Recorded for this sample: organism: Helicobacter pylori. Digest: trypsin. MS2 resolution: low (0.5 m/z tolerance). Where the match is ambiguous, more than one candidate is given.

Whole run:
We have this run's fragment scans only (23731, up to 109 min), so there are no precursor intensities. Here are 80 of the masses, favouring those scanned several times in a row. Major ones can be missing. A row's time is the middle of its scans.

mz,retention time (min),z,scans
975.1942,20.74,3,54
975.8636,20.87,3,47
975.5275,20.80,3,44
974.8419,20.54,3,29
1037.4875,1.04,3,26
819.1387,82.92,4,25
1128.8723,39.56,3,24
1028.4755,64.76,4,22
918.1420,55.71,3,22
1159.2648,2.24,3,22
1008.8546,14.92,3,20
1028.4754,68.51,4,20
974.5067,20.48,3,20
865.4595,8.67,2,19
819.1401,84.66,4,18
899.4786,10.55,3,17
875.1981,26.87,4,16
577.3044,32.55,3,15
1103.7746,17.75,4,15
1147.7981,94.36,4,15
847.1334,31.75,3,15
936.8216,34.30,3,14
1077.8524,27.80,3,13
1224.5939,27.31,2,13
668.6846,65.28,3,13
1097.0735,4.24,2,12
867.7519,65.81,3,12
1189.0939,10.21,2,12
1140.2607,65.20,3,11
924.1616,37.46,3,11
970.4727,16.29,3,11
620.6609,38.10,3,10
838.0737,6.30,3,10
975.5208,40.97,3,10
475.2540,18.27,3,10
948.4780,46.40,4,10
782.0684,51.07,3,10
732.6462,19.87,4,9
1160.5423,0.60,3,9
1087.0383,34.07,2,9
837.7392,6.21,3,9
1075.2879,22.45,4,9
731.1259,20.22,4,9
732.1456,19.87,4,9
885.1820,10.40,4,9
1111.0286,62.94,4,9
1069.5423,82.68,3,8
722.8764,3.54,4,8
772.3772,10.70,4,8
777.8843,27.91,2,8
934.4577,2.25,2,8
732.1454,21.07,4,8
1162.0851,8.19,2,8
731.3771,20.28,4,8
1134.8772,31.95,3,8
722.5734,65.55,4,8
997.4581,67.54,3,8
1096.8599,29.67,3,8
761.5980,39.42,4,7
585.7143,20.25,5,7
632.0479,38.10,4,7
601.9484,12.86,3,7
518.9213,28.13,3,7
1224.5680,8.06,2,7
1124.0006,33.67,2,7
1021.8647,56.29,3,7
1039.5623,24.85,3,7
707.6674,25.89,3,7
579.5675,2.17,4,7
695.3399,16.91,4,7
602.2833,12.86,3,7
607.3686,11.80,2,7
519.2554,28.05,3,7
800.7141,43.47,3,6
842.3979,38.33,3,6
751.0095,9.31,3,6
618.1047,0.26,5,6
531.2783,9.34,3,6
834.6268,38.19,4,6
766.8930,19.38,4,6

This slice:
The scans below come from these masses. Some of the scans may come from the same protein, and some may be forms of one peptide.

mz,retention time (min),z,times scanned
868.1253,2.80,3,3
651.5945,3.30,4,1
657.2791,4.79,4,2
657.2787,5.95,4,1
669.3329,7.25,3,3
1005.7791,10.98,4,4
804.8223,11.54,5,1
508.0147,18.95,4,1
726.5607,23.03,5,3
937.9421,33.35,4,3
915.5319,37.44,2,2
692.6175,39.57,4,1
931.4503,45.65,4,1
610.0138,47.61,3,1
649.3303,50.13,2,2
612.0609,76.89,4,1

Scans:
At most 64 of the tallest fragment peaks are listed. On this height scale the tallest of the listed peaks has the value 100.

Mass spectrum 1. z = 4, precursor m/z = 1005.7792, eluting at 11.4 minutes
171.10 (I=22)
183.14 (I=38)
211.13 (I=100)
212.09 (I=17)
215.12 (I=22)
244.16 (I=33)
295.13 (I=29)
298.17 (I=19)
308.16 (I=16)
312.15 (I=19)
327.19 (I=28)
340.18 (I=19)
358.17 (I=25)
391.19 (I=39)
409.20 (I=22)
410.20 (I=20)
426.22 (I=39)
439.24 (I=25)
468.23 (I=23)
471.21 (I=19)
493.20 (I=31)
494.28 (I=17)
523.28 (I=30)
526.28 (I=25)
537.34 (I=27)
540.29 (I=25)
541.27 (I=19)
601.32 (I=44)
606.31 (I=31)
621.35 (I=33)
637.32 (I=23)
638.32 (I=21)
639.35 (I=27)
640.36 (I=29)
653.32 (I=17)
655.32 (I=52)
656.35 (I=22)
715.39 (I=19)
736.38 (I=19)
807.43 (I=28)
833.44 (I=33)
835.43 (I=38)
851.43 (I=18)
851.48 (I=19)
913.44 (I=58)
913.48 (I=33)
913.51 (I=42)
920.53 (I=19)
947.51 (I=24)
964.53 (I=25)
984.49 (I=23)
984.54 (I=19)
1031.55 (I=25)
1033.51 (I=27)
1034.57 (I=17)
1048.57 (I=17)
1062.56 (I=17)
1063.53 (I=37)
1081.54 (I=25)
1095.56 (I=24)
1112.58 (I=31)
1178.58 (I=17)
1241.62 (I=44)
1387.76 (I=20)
Peptide call: ELSPLVPATGTLNPTLNPTLNPTLNPLEQAPTNPLM[Oxidation]PK
Confidence in the match: fairly high
Competing matches: -
Source protein: a variant or close relative of Protein-export membrane protein SecG (secG, O25847)
Assignments:
215.12 → a2
244.16 → y2
312.15 → b3-H2O
358.17 → y6(2+)
391.19 → y3
409.20 → b4-H2O
540.29 → b5
601.32 → y5
621.35 → b6-H2O or y11(2+)
639.35 → b6
715.39 → y6
736.38 → b7
807.43 → b8
913.44 → y8
947.51 → b10-H2O
984.49 → y9
1048.57 → b11-H2O
1063.53 → b21-H2O(2+)
1095.56 → y10-NH3
1112.58 → y10
1241.62 → y11

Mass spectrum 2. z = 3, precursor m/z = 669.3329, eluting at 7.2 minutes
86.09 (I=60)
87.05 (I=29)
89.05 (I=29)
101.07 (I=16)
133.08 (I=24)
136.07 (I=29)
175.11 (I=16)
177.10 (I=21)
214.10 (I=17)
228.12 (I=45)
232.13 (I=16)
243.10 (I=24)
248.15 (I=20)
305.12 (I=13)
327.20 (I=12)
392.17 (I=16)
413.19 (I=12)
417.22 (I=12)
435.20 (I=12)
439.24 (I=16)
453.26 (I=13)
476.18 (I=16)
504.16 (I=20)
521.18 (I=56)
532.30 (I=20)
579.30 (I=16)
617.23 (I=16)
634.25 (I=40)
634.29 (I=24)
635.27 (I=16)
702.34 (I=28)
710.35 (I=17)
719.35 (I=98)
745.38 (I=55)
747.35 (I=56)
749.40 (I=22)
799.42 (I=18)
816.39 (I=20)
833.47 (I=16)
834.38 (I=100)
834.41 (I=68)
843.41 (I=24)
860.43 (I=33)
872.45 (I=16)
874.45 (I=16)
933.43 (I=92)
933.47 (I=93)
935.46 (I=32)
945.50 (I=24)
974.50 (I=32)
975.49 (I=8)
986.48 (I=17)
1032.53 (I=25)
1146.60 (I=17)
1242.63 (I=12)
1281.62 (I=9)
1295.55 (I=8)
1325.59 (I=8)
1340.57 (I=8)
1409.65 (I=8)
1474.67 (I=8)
Peptide call: [Carbamidomethyl]-GQYDLILNVVDSTNLER
Confidence in the match: medium
Competing matches: -
Source protein: Fe(2+) transporter FeoB (feoB, Q9ZLF3), if the peptide is right
Assignments:
86.09 → immonium L/I
136.07 → immonium Y
175.11 → y1
243.10 → b2
417.22 → y3
504.16 → b4-NH3
521.18 → b4
617.23 → b5-NH3
634.25 → b5
702.34 → y6-NH3
719.35 → y6
747.35 → b6
816.39 → y7-H2O
834.38 → y7
860.43 → b7
933.47 → y8
974.50 → b8
975.49 → b8 isotope
1032.53 → y9
1146.60 → y10
1242.63 → y11-NH3

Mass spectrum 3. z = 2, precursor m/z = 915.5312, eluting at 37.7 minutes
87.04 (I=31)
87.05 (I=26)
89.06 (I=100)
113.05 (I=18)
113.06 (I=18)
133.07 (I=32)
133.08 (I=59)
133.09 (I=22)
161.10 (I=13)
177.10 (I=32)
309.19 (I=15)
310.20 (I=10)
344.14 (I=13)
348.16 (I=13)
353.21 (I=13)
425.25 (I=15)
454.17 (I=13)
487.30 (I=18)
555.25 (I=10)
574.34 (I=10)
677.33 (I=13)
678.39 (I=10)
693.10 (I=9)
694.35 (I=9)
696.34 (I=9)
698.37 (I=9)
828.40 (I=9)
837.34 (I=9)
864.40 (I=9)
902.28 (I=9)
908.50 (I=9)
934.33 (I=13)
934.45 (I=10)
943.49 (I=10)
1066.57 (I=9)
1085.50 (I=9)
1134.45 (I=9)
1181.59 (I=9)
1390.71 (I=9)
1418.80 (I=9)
Peptide call: no confident match

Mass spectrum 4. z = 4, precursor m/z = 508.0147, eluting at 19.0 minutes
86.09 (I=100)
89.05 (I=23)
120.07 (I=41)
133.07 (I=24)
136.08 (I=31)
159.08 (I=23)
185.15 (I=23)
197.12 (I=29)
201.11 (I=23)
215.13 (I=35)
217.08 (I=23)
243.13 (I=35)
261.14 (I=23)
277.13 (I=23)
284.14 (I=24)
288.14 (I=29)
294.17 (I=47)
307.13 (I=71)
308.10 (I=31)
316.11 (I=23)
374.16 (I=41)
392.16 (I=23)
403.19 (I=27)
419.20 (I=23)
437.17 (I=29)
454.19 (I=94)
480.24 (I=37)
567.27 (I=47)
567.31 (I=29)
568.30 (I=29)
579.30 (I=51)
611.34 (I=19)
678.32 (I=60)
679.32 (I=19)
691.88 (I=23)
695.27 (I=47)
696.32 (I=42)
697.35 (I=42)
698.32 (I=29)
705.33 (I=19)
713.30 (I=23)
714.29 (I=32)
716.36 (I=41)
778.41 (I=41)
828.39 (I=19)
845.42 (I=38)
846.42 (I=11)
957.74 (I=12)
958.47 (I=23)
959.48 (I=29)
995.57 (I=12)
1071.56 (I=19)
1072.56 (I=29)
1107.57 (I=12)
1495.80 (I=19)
Peptide call: EIVSSLDTILLEHGIDFK
Confidence in the match: fairly high
Competing matches: -
Source protein: a variant or close relative of Uroporphyrinogen-III synthase (HG562_05995, A0AAE7TRF2)
Assignments:
86.09 → immonium L/I
120.07 → immonium F
215.13 → a2
243.13 → b2
277.13 → y2-NH3
294.17 → y2
392.16 → y3-NH3
480.24 → b9(2+)
579.30 → y5
611.34 → b6-H2O
691.88 → y12-H2O(2+)
716.36 → y6
828.39 → y7-NH3
845.42 → y7 or b8
958.47 → y8 or b9
1071.56 → y9 or b10
1495.80 → y13-H2O

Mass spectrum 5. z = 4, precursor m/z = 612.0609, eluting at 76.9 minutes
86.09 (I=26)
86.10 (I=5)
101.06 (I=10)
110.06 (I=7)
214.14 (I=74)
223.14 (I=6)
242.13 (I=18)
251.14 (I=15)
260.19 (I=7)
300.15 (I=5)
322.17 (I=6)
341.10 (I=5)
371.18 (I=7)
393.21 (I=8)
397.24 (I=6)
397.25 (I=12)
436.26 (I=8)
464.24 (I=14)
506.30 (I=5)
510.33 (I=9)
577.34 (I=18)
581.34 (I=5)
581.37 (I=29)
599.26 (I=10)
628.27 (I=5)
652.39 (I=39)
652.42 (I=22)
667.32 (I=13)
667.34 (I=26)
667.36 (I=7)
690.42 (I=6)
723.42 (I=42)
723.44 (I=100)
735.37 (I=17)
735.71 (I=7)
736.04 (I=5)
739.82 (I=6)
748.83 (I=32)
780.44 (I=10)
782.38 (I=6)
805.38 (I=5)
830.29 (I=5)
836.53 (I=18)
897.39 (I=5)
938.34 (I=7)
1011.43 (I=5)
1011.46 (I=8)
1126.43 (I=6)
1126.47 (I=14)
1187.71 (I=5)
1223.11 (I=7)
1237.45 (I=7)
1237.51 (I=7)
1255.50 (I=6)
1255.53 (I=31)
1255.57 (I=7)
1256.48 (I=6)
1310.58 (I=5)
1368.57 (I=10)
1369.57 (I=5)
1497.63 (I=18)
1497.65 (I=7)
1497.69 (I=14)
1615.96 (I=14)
Peptide call: [Carbamidomethyl]-ALEDNDDPNRIADLIAAALHLK
Confidence in the match: medium
Competing matches: -
Source protein: Lon protease (lon, P55995), if the peptide is right
Assignments:
86.09 → immonium L/I
101.06 → a1
110.06 → immonium H
214.14 → a2
242.13 → b2
260.19 → y2
371.18 → b3
397.25 → y3
464.24 → b8(2+)
510.33 → y4
581.37 → y5
599.26 → b10(2+)
652.39 → y6
723.44 → y7
735.37 → y20(3+)
739.82 → b13-H2O(2+)
748.83 → b13(2+)
805.38 → b14(2+)
830.29 → b7
836.53 → y8
897.39 → b16(2+)
1310.58 → b11
1615.96 → y15

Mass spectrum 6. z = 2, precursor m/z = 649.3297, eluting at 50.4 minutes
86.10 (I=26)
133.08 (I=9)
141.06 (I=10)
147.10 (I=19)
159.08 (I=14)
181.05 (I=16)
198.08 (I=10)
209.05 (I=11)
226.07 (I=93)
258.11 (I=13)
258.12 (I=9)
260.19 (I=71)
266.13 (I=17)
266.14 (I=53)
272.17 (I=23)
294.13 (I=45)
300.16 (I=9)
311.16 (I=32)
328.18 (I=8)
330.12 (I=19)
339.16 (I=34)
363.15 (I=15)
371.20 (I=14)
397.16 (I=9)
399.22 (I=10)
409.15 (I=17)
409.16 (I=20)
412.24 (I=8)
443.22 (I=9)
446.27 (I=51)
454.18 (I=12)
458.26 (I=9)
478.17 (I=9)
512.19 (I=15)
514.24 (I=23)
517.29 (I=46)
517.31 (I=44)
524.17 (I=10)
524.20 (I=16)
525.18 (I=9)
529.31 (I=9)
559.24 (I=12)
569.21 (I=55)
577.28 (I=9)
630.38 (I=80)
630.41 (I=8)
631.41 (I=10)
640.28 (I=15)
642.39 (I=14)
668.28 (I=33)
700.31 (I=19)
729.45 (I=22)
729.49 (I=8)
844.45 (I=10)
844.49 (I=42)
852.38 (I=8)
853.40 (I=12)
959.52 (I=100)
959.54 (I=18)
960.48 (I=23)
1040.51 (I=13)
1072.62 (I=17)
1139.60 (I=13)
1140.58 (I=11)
Peptide call: [Carbamidomethyl]-EALSATHGDVIK
Confidence in the match: very low
Competing matches: E[Carbamidomethyl]ALSATHGDVIK [very low]
Source protein: Arginase (A0A6F8E8G8), if the peptide is right
Assignments, taking the likeliest candidate:
86.10 → immonium L/I
147.10 → y1
159.08 → a1
258.11 → b2
260.19 → y2
371.20 → b3
458.26 → b4
514.24 → y5-NH3
529.31 → b5
630.38 → b6
640.28 → precursor-H2O(2+)
668.28 → y6
1040.51 → y10

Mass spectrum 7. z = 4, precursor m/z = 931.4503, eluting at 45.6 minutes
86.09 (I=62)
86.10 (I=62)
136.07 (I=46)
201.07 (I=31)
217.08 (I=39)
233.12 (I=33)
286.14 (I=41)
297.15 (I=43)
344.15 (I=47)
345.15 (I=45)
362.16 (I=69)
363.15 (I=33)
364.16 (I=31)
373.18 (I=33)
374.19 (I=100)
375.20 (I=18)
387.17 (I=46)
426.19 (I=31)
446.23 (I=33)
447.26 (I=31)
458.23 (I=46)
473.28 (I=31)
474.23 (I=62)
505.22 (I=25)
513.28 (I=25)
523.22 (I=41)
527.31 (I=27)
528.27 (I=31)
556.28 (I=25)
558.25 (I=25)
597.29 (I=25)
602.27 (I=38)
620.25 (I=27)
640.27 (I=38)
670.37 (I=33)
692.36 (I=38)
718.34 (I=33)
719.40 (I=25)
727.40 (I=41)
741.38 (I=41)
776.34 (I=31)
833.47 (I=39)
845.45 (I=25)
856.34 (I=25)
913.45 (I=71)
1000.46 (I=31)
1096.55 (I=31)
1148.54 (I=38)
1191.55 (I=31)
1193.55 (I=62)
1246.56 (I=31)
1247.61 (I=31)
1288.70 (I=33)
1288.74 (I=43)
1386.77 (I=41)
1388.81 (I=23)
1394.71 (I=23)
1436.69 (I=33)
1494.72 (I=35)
Peptide call: GLDTINLSEVALIGGGGDSSPFQTFVFSHSQEAVDK
Confidence in the match: low
Competing matches: GLDTINLSEVALLGGGGDSSPFQTFVFSHSQEAVDK [low]
Source protein: Acriflavin resistance protein (B0X41_04870, A0AB36KC38)
Assignments, taking the likeliest candidate:
86.09 → immonium L/I
286.14 → b3
387.17 → b4
597.29 → b6-NH3
727.40 → b7
776.34 → y7
913.45 → y8
1000.46 → y9
1246.56 → y11
1288.74 → b26(2+)
1494.72 → y13

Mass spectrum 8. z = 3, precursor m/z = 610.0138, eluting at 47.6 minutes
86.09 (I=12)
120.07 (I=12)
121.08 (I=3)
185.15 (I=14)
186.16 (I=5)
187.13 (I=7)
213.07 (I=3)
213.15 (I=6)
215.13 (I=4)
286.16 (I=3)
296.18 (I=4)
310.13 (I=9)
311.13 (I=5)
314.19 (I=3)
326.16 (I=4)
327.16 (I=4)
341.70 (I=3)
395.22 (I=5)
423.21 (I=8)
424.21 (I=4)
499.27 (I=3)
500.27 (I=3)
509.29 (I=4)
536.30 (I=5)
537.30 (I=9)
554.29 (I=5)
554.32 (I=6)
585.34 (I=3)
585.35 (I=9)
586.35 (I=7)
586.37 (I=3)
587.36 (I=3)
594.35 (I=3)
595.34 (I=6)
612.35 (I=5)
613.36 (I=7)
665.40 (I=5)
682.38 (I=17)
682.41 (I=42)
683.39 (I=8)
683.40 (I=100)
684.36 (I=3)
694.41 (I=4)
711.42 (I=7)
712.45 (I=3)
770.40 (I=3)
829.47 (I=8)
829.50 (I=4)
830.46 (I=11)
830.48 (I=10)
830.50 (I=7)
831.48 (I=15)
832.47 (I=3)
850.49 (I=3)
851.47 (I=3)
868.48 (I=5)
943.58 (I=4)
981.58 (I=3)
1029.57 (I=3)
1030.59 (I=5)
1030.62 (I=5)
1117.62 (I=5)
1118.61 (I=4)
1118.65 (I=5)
Peptide call: VITLANVSSLFPPDLIK via the M+1 peak
Confidence in the match: very low
Competing matches: VITLAN[Deamidated]VSSLFPPDLIK [very low]
Source protein: Lon protease (lon, P55995), if the peptide is right
Assignments, taking the likeliest candidate:
86.09 → immonium L/I
120.07 → immonium F
185.15 → a2
187.13 → y3(2+)
213.15 → b2
286.16 → a3
296.18 → b3-H2O
314.19 → b3
341.70 → y6(2+)
585.35 → y5
594.35 → b6-H2O
595.34 → b6-NH3
612.35 → b6
682.41 → y6
683.40 → a7
694.41 → b7-NH3
711.42 → b7
712.45 → b7 isotope
829.47 → y7
868.48 → b9-NH3
981.58 → b10-NH3
1029.57 → y9

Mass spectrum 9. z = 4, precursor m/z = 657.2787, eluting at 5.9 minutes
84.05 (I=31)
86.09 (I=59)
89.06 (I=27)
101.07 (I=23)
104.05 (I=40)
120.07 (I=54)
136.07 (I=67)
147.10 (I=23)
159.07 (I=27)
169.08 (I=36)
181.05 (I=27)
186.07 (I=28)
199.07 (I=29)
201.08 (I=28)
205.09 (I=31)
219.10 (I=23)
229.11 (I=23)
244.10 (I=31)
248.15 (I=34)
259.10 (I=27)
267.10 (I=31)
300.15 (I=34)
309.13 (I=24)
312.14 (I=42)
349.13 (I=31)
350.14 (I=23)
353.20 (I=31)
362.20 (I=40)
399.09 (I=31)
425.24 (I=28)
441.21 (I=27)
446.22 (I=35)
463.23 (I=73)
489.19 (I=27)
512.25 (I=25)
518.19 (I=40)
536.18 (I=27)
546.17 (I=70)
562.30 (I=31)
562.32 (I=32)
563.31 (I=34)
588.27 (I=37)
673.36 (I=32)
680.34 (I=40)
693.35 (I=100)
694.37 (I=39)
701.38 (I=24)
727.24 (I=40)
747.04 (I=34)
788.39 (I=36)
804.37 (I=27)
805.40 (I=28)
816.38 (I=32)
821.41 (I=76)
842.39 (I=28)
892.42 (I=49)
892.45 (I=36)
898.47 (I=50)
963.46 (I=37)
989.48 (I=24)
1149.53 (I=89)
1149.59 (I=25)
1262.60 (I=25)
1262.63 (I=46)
Peptide call: EDDGFYMSAGYQIGEAAQMVTNTK
Confidence in the match: high
Competing matches: -
Source protein: a variant or close relative of Adhesin-binding fucosylated histo-blood group antigen (babB, Q7WV74)
Assignments:
86.09 → immonium L/I
104.05 → immonium M
120.07 → immonium F
136.07 → immonium Y
147.10 → y1
248.15 → y2
362.20 → y3
399.09 → b4-H2O
463.23 → y4
536.18 → a5
546.17 → b5-H2O
562.32 → y5
693.35 → y6
694.37 → y6 isotope
727.24 → b6
804.37 → y7-NH3
821.41 → y7
892.42 → y8
963.46 → y9
1149.53 → y11
1262.63 → y12

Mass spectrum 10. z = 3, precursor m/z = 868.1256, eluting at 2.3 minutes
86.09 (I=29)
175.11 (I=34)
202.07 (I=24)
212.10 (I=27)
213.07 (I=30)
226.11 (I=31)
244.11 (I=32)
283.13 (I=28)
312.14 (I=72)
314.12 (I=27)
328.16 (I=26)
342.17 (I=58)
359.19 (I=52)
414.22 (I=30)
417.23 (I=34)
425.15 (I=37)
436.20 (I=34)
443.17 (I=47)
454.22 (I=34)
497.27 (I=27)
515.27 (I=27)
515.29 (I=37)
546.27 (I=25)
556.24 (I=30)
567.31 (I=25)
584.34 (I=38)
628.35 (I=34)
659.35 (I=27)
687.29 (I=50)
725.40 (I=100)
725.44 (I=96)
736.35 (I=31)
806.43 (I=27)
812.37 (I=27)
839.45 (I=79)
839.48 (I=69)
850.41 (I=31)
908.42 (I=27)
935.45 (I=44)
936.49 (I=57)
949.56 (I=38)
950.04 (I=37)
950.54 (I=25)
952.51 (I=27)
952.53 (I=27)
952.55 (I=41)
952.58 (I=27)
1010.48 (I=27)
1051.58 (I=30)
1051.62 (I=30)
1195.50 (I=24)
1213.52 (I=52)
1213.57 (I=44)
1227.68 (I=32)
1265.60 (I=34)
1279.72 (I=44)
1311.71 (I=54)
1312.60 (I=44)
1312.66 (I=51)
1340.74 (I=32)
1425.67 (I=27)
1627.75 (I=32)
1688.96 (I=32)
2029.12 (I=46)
Peptide call: DPTHATSYGVFAASLNIELKKALR
Confidence in the match: low
Competing matches: -
Assignments:
86.09 → immonium L/I
175.11 → y1
213.07 → b2
226.11 → b4(2+)
312.14 → b6(2+)
314.12 → b3
359.19 → y3
515.29 → b10(2+)
952.53 → y8-H2O
1195.50 → y22(2+)

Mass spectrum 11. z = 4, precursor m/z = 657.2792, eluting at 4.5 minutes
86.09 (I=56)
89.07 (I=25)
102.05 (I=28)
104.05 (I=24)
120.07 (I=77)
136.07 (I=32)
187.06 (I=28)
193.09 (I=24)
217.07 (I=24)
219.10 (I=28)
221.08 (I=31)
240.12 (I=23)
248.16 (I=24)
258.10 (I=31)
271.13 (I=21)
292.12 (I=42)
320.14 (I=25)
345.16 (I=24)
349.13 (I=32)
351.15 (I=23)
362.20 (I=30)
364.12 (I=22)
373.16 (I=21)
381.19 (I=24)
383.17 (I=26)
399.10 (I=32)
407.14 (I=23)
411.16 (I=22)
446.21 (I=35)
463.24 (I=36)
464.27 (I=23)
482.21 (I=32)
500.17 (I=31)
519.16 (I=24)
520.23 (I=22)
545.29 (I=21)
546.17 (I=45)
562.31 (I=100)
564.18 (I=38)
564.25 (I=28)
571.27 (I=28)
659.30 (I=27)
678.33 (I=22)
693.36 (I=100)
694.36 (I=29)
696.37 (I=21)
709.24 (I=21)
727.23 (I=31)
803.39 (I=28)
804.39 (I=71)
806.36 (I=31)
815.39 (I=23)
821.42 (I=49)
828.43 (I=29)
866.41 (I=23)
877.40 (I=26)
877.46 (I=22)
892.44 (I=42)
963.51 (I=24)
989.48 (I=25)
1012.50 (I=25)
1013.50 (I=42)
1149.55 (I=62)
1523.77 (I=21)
The same precursor as scan 9. Shared peaks include scan 9's y3, y4, y5, y6, y7, y8, y9 and y11.
Peptide call: EDDGFYMSAGYQIGEAAQMVTNTK
Confidence in the match: high
Competing matches: -
Source protein: a variant or close relative of Adhesin-binding fucosylated histo-blood group antigen (babB, Q7WV74)
Assignments:
86.09 → immonium L/I
102.05 → a1
104.05 → immonium M
120.07 → immonium F
136.07 → immonium Y
217.07 → a2
248.16 → y2
345.16 → y3-NH3
362.20 → y3
364.12 → b6(2+)
399.10 → b4-H2O
411.16 → y7(2+)
463.24 → y4
482.21 → y9(2+)
545.29 → y5-NH3
546.17 → b5-H2O
562.31 → y5
564.18 → b5
693.36 → y6
694.36 → y6 isotope
709.24 → b6-H2O
727.23 → b6
803.39 → y7-H2O
804.39 → y7-NH3
806.36 → y15(2+)
821.42 → y7
892.44 → y8
963.51 → y9
1149.55 → y11

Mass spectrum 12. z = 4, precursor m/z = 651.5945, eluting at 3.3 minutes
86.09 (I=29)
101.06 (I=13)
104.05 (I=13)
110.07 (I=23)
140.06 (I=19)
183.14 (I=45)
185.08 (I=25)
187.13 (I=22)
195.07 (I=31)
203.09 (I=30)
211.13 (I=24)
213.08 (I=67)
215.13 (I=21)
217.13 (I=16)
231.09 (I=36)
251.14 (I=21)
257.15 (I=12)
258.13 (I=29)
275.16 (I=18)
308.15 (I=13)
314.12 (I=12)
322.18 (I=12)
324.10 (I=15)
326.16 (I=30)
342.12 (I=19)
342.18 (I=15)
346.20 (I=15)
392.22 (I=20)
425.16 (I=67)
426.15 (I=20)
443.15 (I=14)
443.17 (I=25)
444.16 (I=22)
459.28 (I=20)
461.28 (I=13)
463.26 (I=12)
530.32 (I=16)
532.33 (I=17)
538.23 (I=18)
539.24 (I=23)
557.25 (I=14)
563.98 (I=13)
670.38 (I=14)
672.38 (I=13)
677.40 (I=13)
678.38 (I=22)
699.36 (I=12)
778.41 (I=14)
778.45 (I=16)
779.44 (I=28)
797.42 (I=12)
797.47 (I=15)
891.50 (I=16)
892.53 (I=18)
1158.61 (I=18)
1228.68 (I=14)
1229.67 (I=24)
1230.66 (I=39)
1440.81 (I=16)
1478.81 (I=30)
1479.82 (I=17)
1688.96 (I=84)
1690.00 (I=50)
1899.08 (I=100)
Peptide call: ETETLMPLPIHLAHQLTFALAQK via the M+1 peak
Confidence in the match: low
Competing matches: ETETLMPLPIHLAHQ[Deamidated]LTFALAQK [very low]
Source protein: S-adenosylmethionine synthase (metK, P56460)
Assignments, taking the likeliest candidate:
86.09 → immonium L/I
104.05 → immonium M
110.07 → immonium H
203.09 → a2
213.08 → b2-H2O
231.09 → b2
257.15 → y2-H2O
258.13 → y2-NH3
275.16 → y2
342.12 → b3-H2O
346.20 → y3
443.17 → b4-H2O
459.28 → y4
461.28 → b4
530.32 → y5
677.40 → y6
778.45 → y7
891.50 → y8

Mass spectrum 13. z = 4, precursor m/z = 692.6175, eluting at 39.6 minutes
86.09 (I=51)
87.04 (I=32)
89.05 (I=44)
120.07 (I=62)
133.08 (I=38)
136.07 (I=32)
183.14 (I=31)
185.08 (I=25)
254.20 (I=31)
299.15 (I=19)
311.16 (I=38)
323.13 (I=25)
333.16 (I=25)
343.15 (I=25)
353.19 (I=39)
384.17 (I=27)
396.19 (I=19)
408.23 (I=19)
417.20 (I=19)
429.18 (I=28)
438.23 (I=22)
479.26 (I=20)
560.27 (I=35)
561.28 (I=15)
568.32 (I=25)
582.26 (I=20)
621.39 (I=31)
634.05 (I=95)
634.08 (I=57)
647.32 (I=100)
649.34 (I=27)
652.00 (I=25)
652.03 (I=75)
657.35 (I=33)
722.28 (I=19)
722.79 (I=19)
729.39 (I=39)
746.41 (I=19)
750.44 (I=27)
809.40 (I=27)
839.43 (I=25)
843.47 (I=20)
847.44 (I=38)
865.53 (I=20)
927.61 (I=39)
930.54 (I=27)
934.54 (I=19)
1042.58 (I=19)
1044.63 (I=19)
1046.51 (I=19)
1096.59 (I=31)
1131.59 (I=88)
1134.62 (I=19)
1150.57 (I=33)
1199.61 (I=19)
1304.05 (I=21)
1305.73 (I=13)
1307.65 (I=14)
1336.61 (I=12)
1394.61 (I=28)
Peptide call: SPPLLLEIANPSETPITFSLSGGIADK
Confidence in the match: fairly high
Competing matches: SPPLLLEIANPSQTPITFSLSGGIADK via the M+1 peak [very low]
Source protein: Flagellar hook protein FlgE (HGK51_04410, A0ABD7CCG7) (or a close relative)
Assignments, taking the likeliest candidate:
86.09 → immonium L/I
120.07 → immonium F
185.08 → b2
254.20 → a3
333.16 → y3
429.18 → y4-NH3
560.27 → y6
561.28 → y6 isotope
621.39 → b6
647.32 → y7
722.79 → b14-H2O(2+)
750.44 → b7
847.44 → y9
934.54 → b9
1305.73 → y13

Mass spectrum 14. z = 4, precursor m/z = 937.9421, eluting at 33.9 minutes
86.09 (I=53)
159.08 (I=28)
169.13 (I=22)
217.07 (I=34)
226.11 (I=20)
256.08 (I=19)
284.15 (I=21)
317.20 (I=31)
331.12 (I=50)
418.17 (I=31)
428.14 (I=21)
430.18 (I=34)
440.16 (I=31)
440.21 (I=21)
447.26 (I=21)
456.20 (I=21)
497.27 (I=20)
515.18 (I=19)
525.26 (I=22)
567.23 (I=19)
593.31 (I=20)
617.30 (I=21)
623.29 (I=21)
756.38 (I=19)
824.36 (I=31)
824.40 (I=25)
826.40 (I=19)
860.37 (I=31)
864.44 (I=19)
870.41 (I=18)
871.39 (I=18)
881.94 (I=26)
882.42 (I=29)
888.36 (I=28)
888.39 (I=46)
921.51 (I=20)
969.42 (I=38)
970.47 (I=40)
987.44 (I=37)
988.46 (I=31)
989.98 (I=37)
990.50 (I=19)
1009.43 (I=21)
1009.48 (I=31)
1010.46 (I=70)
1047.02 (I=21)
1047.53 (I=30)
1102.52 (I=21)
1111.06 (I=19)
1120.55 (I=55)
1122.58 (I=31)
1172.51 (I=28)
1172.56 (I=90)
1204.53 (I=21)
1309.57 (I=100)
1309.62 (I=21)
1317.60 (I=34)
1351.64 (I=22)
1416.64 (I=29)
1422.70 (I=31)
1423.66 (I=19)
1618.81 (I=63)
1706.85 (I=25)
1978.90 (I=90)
Peptide call: N[Deamidated]GSWSQGGLVSENVLQISEGSPVLHYGQAC[Carbamidomethyl]FEGLK
Confidence in the match: medium
Competing matches: NGSWSQ[Deamidated]GGLVSENVLQISEGSPVLHYGQAC[Carbamidomethyl]FEGLK [very low]; NGSWSQ[Deamidated]GGLVSENVLQLSEGSPVLHYGQAC[Carbamidomethyl]FEGLK [very low]
Source protein: Branched-chain-amino-acid aminotransferase (ilvE, A0AB74KR46)
Assignments, taking the likeliest candidate:
86.09 → immonium L/I
159.08 → immonium W
317.20 → y3
418.17 → a4
428.14 → b4-H2O
515.18 → b5-H2O
593.31 → y5
824.36 → y7
860.37 → a9
870.41 → b9-H2O
871.39 → b9-NH3
882.42 → y16(2+)
888.39 → b9
921.51 → y25(3+)
969.42 → b10-H2O
970.47 → b10-NH3
987.44 → b10
989.98 → y18(2+)
1009.48 → y9
1172.56 → y10
1309.57 → y11
1317.60 → b13
1416.64 → b14
1422.70 → y12
1423.66 → y12 isotope
1618.81 → y14
1978.90 → y18

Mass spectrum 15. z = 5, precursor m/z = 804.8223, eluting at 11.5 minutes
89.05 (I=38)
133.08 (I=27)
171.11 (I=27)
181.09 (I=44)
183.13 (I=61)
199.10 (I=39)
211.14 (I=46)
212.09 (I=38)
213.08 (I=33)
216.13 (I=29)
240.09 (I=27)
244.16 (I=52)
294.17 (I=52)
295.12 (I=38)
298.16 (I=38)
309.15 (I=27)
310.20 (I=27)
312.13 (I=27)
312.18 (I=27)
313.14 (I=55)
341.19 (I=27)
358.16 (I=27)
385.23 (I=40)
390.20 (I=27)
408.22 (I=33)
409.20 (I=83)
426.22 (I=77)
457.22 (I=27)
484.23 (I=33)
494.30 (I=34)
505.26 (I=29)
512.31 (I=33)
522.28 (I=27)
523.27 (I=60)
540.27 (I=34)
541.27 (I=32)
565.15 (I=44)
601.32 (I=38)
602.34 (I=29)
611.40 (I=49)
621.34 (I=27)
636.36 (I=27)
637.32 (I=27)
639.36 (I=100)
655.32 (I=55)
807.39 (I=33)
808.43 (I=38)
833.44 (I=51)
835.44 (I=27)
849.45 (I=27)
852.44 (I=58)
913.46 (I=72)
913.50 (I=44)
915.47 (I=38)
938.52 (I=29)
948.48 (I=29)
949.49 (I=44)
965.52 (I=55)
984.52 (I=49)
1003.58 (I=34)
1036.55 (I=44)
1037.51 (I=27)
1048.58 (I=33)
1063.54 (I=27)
Same neutral mass as scan 1, at another charge and at about the same time. The peaks in common include that scan's b5, b6, b8, y2, y5, y6(2+), y8 and y9.
Peptide call: ELSPLVPATGTLNPTLNPTLNPTLNPLEQAPTNPLM[Oxidation]PK
Confidence in the match: fairly high
Competing matches: -
Source protein: a variant or close relative of Protein-export membrane protein SecG (secG, O25847)
Assignments:
244.16 → y2
312.13 → b3-H2O
358.16 → y6(2+)
409.20 → b4-H2O or y7(2+)
457.22 → y8(2+)
522.28 → b5-H2O
540.27 → b5
601.32 → y5
621.34 → b6-H2O or y11(2+)
639.36 → b6
807.39 → b8
913.46 → y8
965.52 → b10
984.52 → y9
1048.58 → b11-H2O
1063.54 → b21-H2O(2+)

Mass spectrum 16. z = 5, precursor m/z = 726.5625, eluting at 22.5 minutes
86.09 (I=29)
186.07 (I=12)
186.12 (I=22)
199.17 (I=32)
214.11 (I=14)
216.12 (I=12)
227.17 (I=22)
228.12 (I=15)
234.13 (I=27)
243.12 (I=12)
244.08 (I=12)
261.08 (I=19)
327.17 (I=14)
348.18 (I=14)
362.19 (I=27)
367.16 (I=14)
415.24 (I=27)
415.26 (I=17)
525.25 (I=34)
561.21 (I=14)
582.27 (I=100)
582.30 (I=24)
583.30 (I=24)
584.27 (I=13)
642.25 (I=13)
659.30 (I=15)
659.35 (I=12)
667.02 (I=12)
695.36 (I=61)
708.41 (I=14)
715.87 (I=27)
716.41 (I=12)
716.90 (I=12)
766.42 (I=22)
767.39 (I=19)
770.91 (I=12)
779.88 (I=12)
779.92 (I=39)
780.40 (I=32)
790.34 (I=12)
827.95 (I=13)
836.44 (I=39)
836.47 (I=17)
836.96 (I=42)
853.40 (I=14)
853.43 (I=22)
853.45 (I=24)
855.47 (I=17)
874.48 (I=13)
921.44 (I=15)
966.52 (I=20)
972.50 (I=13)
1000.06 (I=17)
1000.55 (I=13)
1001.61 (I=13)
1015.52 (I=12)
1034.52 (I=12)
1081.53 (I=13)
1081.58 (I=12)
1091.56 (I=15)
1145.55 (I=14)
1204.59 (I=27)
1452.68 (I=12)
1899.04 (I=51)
Peptide call: IISMSPPSSGGTH[Carbamidomethyl]LIQILNVMENADLSALGYGASK
Confidence in the match: very low
Competing matches: IISMSPPSSGGTHLIQILNVME[Carbamidomethyl]NADLSALGYGASK [very low]; IISM[Carbamidomethyl]SPPSSGGTHLIQILNVMENADLSALGYGASK [very low]; IISMSPPSSGGTHLIQILNVM[Carbamidomethyl]ENADLSALGYGASK [very low]
Source protein: Glutathione hydrolase proenzyme (BCM300_01449, A0A238GXH4), if the peptide is right
Assignments, taking the likeliest candidate:
86.09 → immonium L/I
199.17 → a2
216.12 → y2-H2O
227.17 → b2
234.13 → y2
348.18 → y7(2+)
362.19 → y4
525.25 → y5
582.27 → y6
695.36 → y7
708.41 → b7-H2O
766.42 → y8
836.44 → y9-NH3
853.45 → y9
966.52 → y10
1081.53 → y11
1452.68 → y28(2+)

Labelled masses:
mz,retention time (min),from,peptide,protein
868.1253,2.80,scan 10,DPTHATSYGVFAASLNIELKKALR (uncertain),-
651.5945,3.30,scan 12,ETETLMPLPIHLAHQLTFALAQK via the M+1 peak (uncertain),metK
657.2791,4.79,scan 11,EDDGFYMSAGYQIGEAAQMVTNTK,a variant or close relative of babB
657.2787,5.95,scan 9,EDDGFYMSAGYQIGEAAQMVTNTK,a variant or close relative of babB
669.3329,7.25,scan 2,[Carbamidomethyl]-GQYDLILNVVDSTNLER (uncertain),"feoB, if the peptide is right"
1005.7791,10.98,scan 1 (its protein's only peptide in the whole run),ELSPLVPATGTLNPTLNPTLNPTLNPLEQAPTNPLM[Oxidation]PK,a variant or close relative of secG (rests on one peptide)
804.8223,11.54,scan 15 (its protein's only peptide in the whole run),ELSPLVPATGTLNPTLNPTLNPTLNPLEQAPTNPLM[Oxidation]PK,a variant or close relative of secG (rests on one peptide)
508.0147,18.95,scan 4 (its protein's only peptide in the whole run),EIVSSLDTILLEHGIDFK,a variant or close relative of Uroporphyrinogen-III synthase (A0AAE7TRF2) (rests on one peptide)
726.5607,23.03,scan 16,IISMSPPSSGGTH[Carbamidomethyl]LIQILNVMENADLSALGYGASK (only a guess),"Glutathione hydrolase proenzyme (A0A238GXH4), if the peptide is right"
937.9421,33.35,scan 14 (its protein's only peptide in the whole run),N[Deamidated]GSWSQGGLVSENVLQISEGSPVLHYGQAC[Carbamidomethyl]FEGLK (site uncertain),ilvE (rests on one peptide)
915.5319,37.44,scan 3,unassigned,-
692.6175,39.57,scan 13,SPPLLLEIANPSETPITFSLSGGIADK,Flagellar hook protein FlgE (A0ABD7CCG7) (or a close relative)
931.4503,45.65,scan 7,GLDTINLSEVALIGGGGDSSPFQTFVFSHSQEAVDK (I or L uncertain),Acriflavin resistance protein (A0AB36KC38)
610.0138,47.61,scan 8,VITLANVSSLFPPDLIK via the M+1 peak (only a guess),"lon, if the peptide is right"
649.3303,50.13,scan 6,[Carbamidomethyl]-EALSATHGDVIK (only a guess),"Arginase (A0A6F8E8G8), if the peptide is right"
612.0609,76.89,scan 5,[Carbamidomethyl]-ALEDNDDPNRIADLIAAALHLK (uncertain),"lon, if the peptide is right"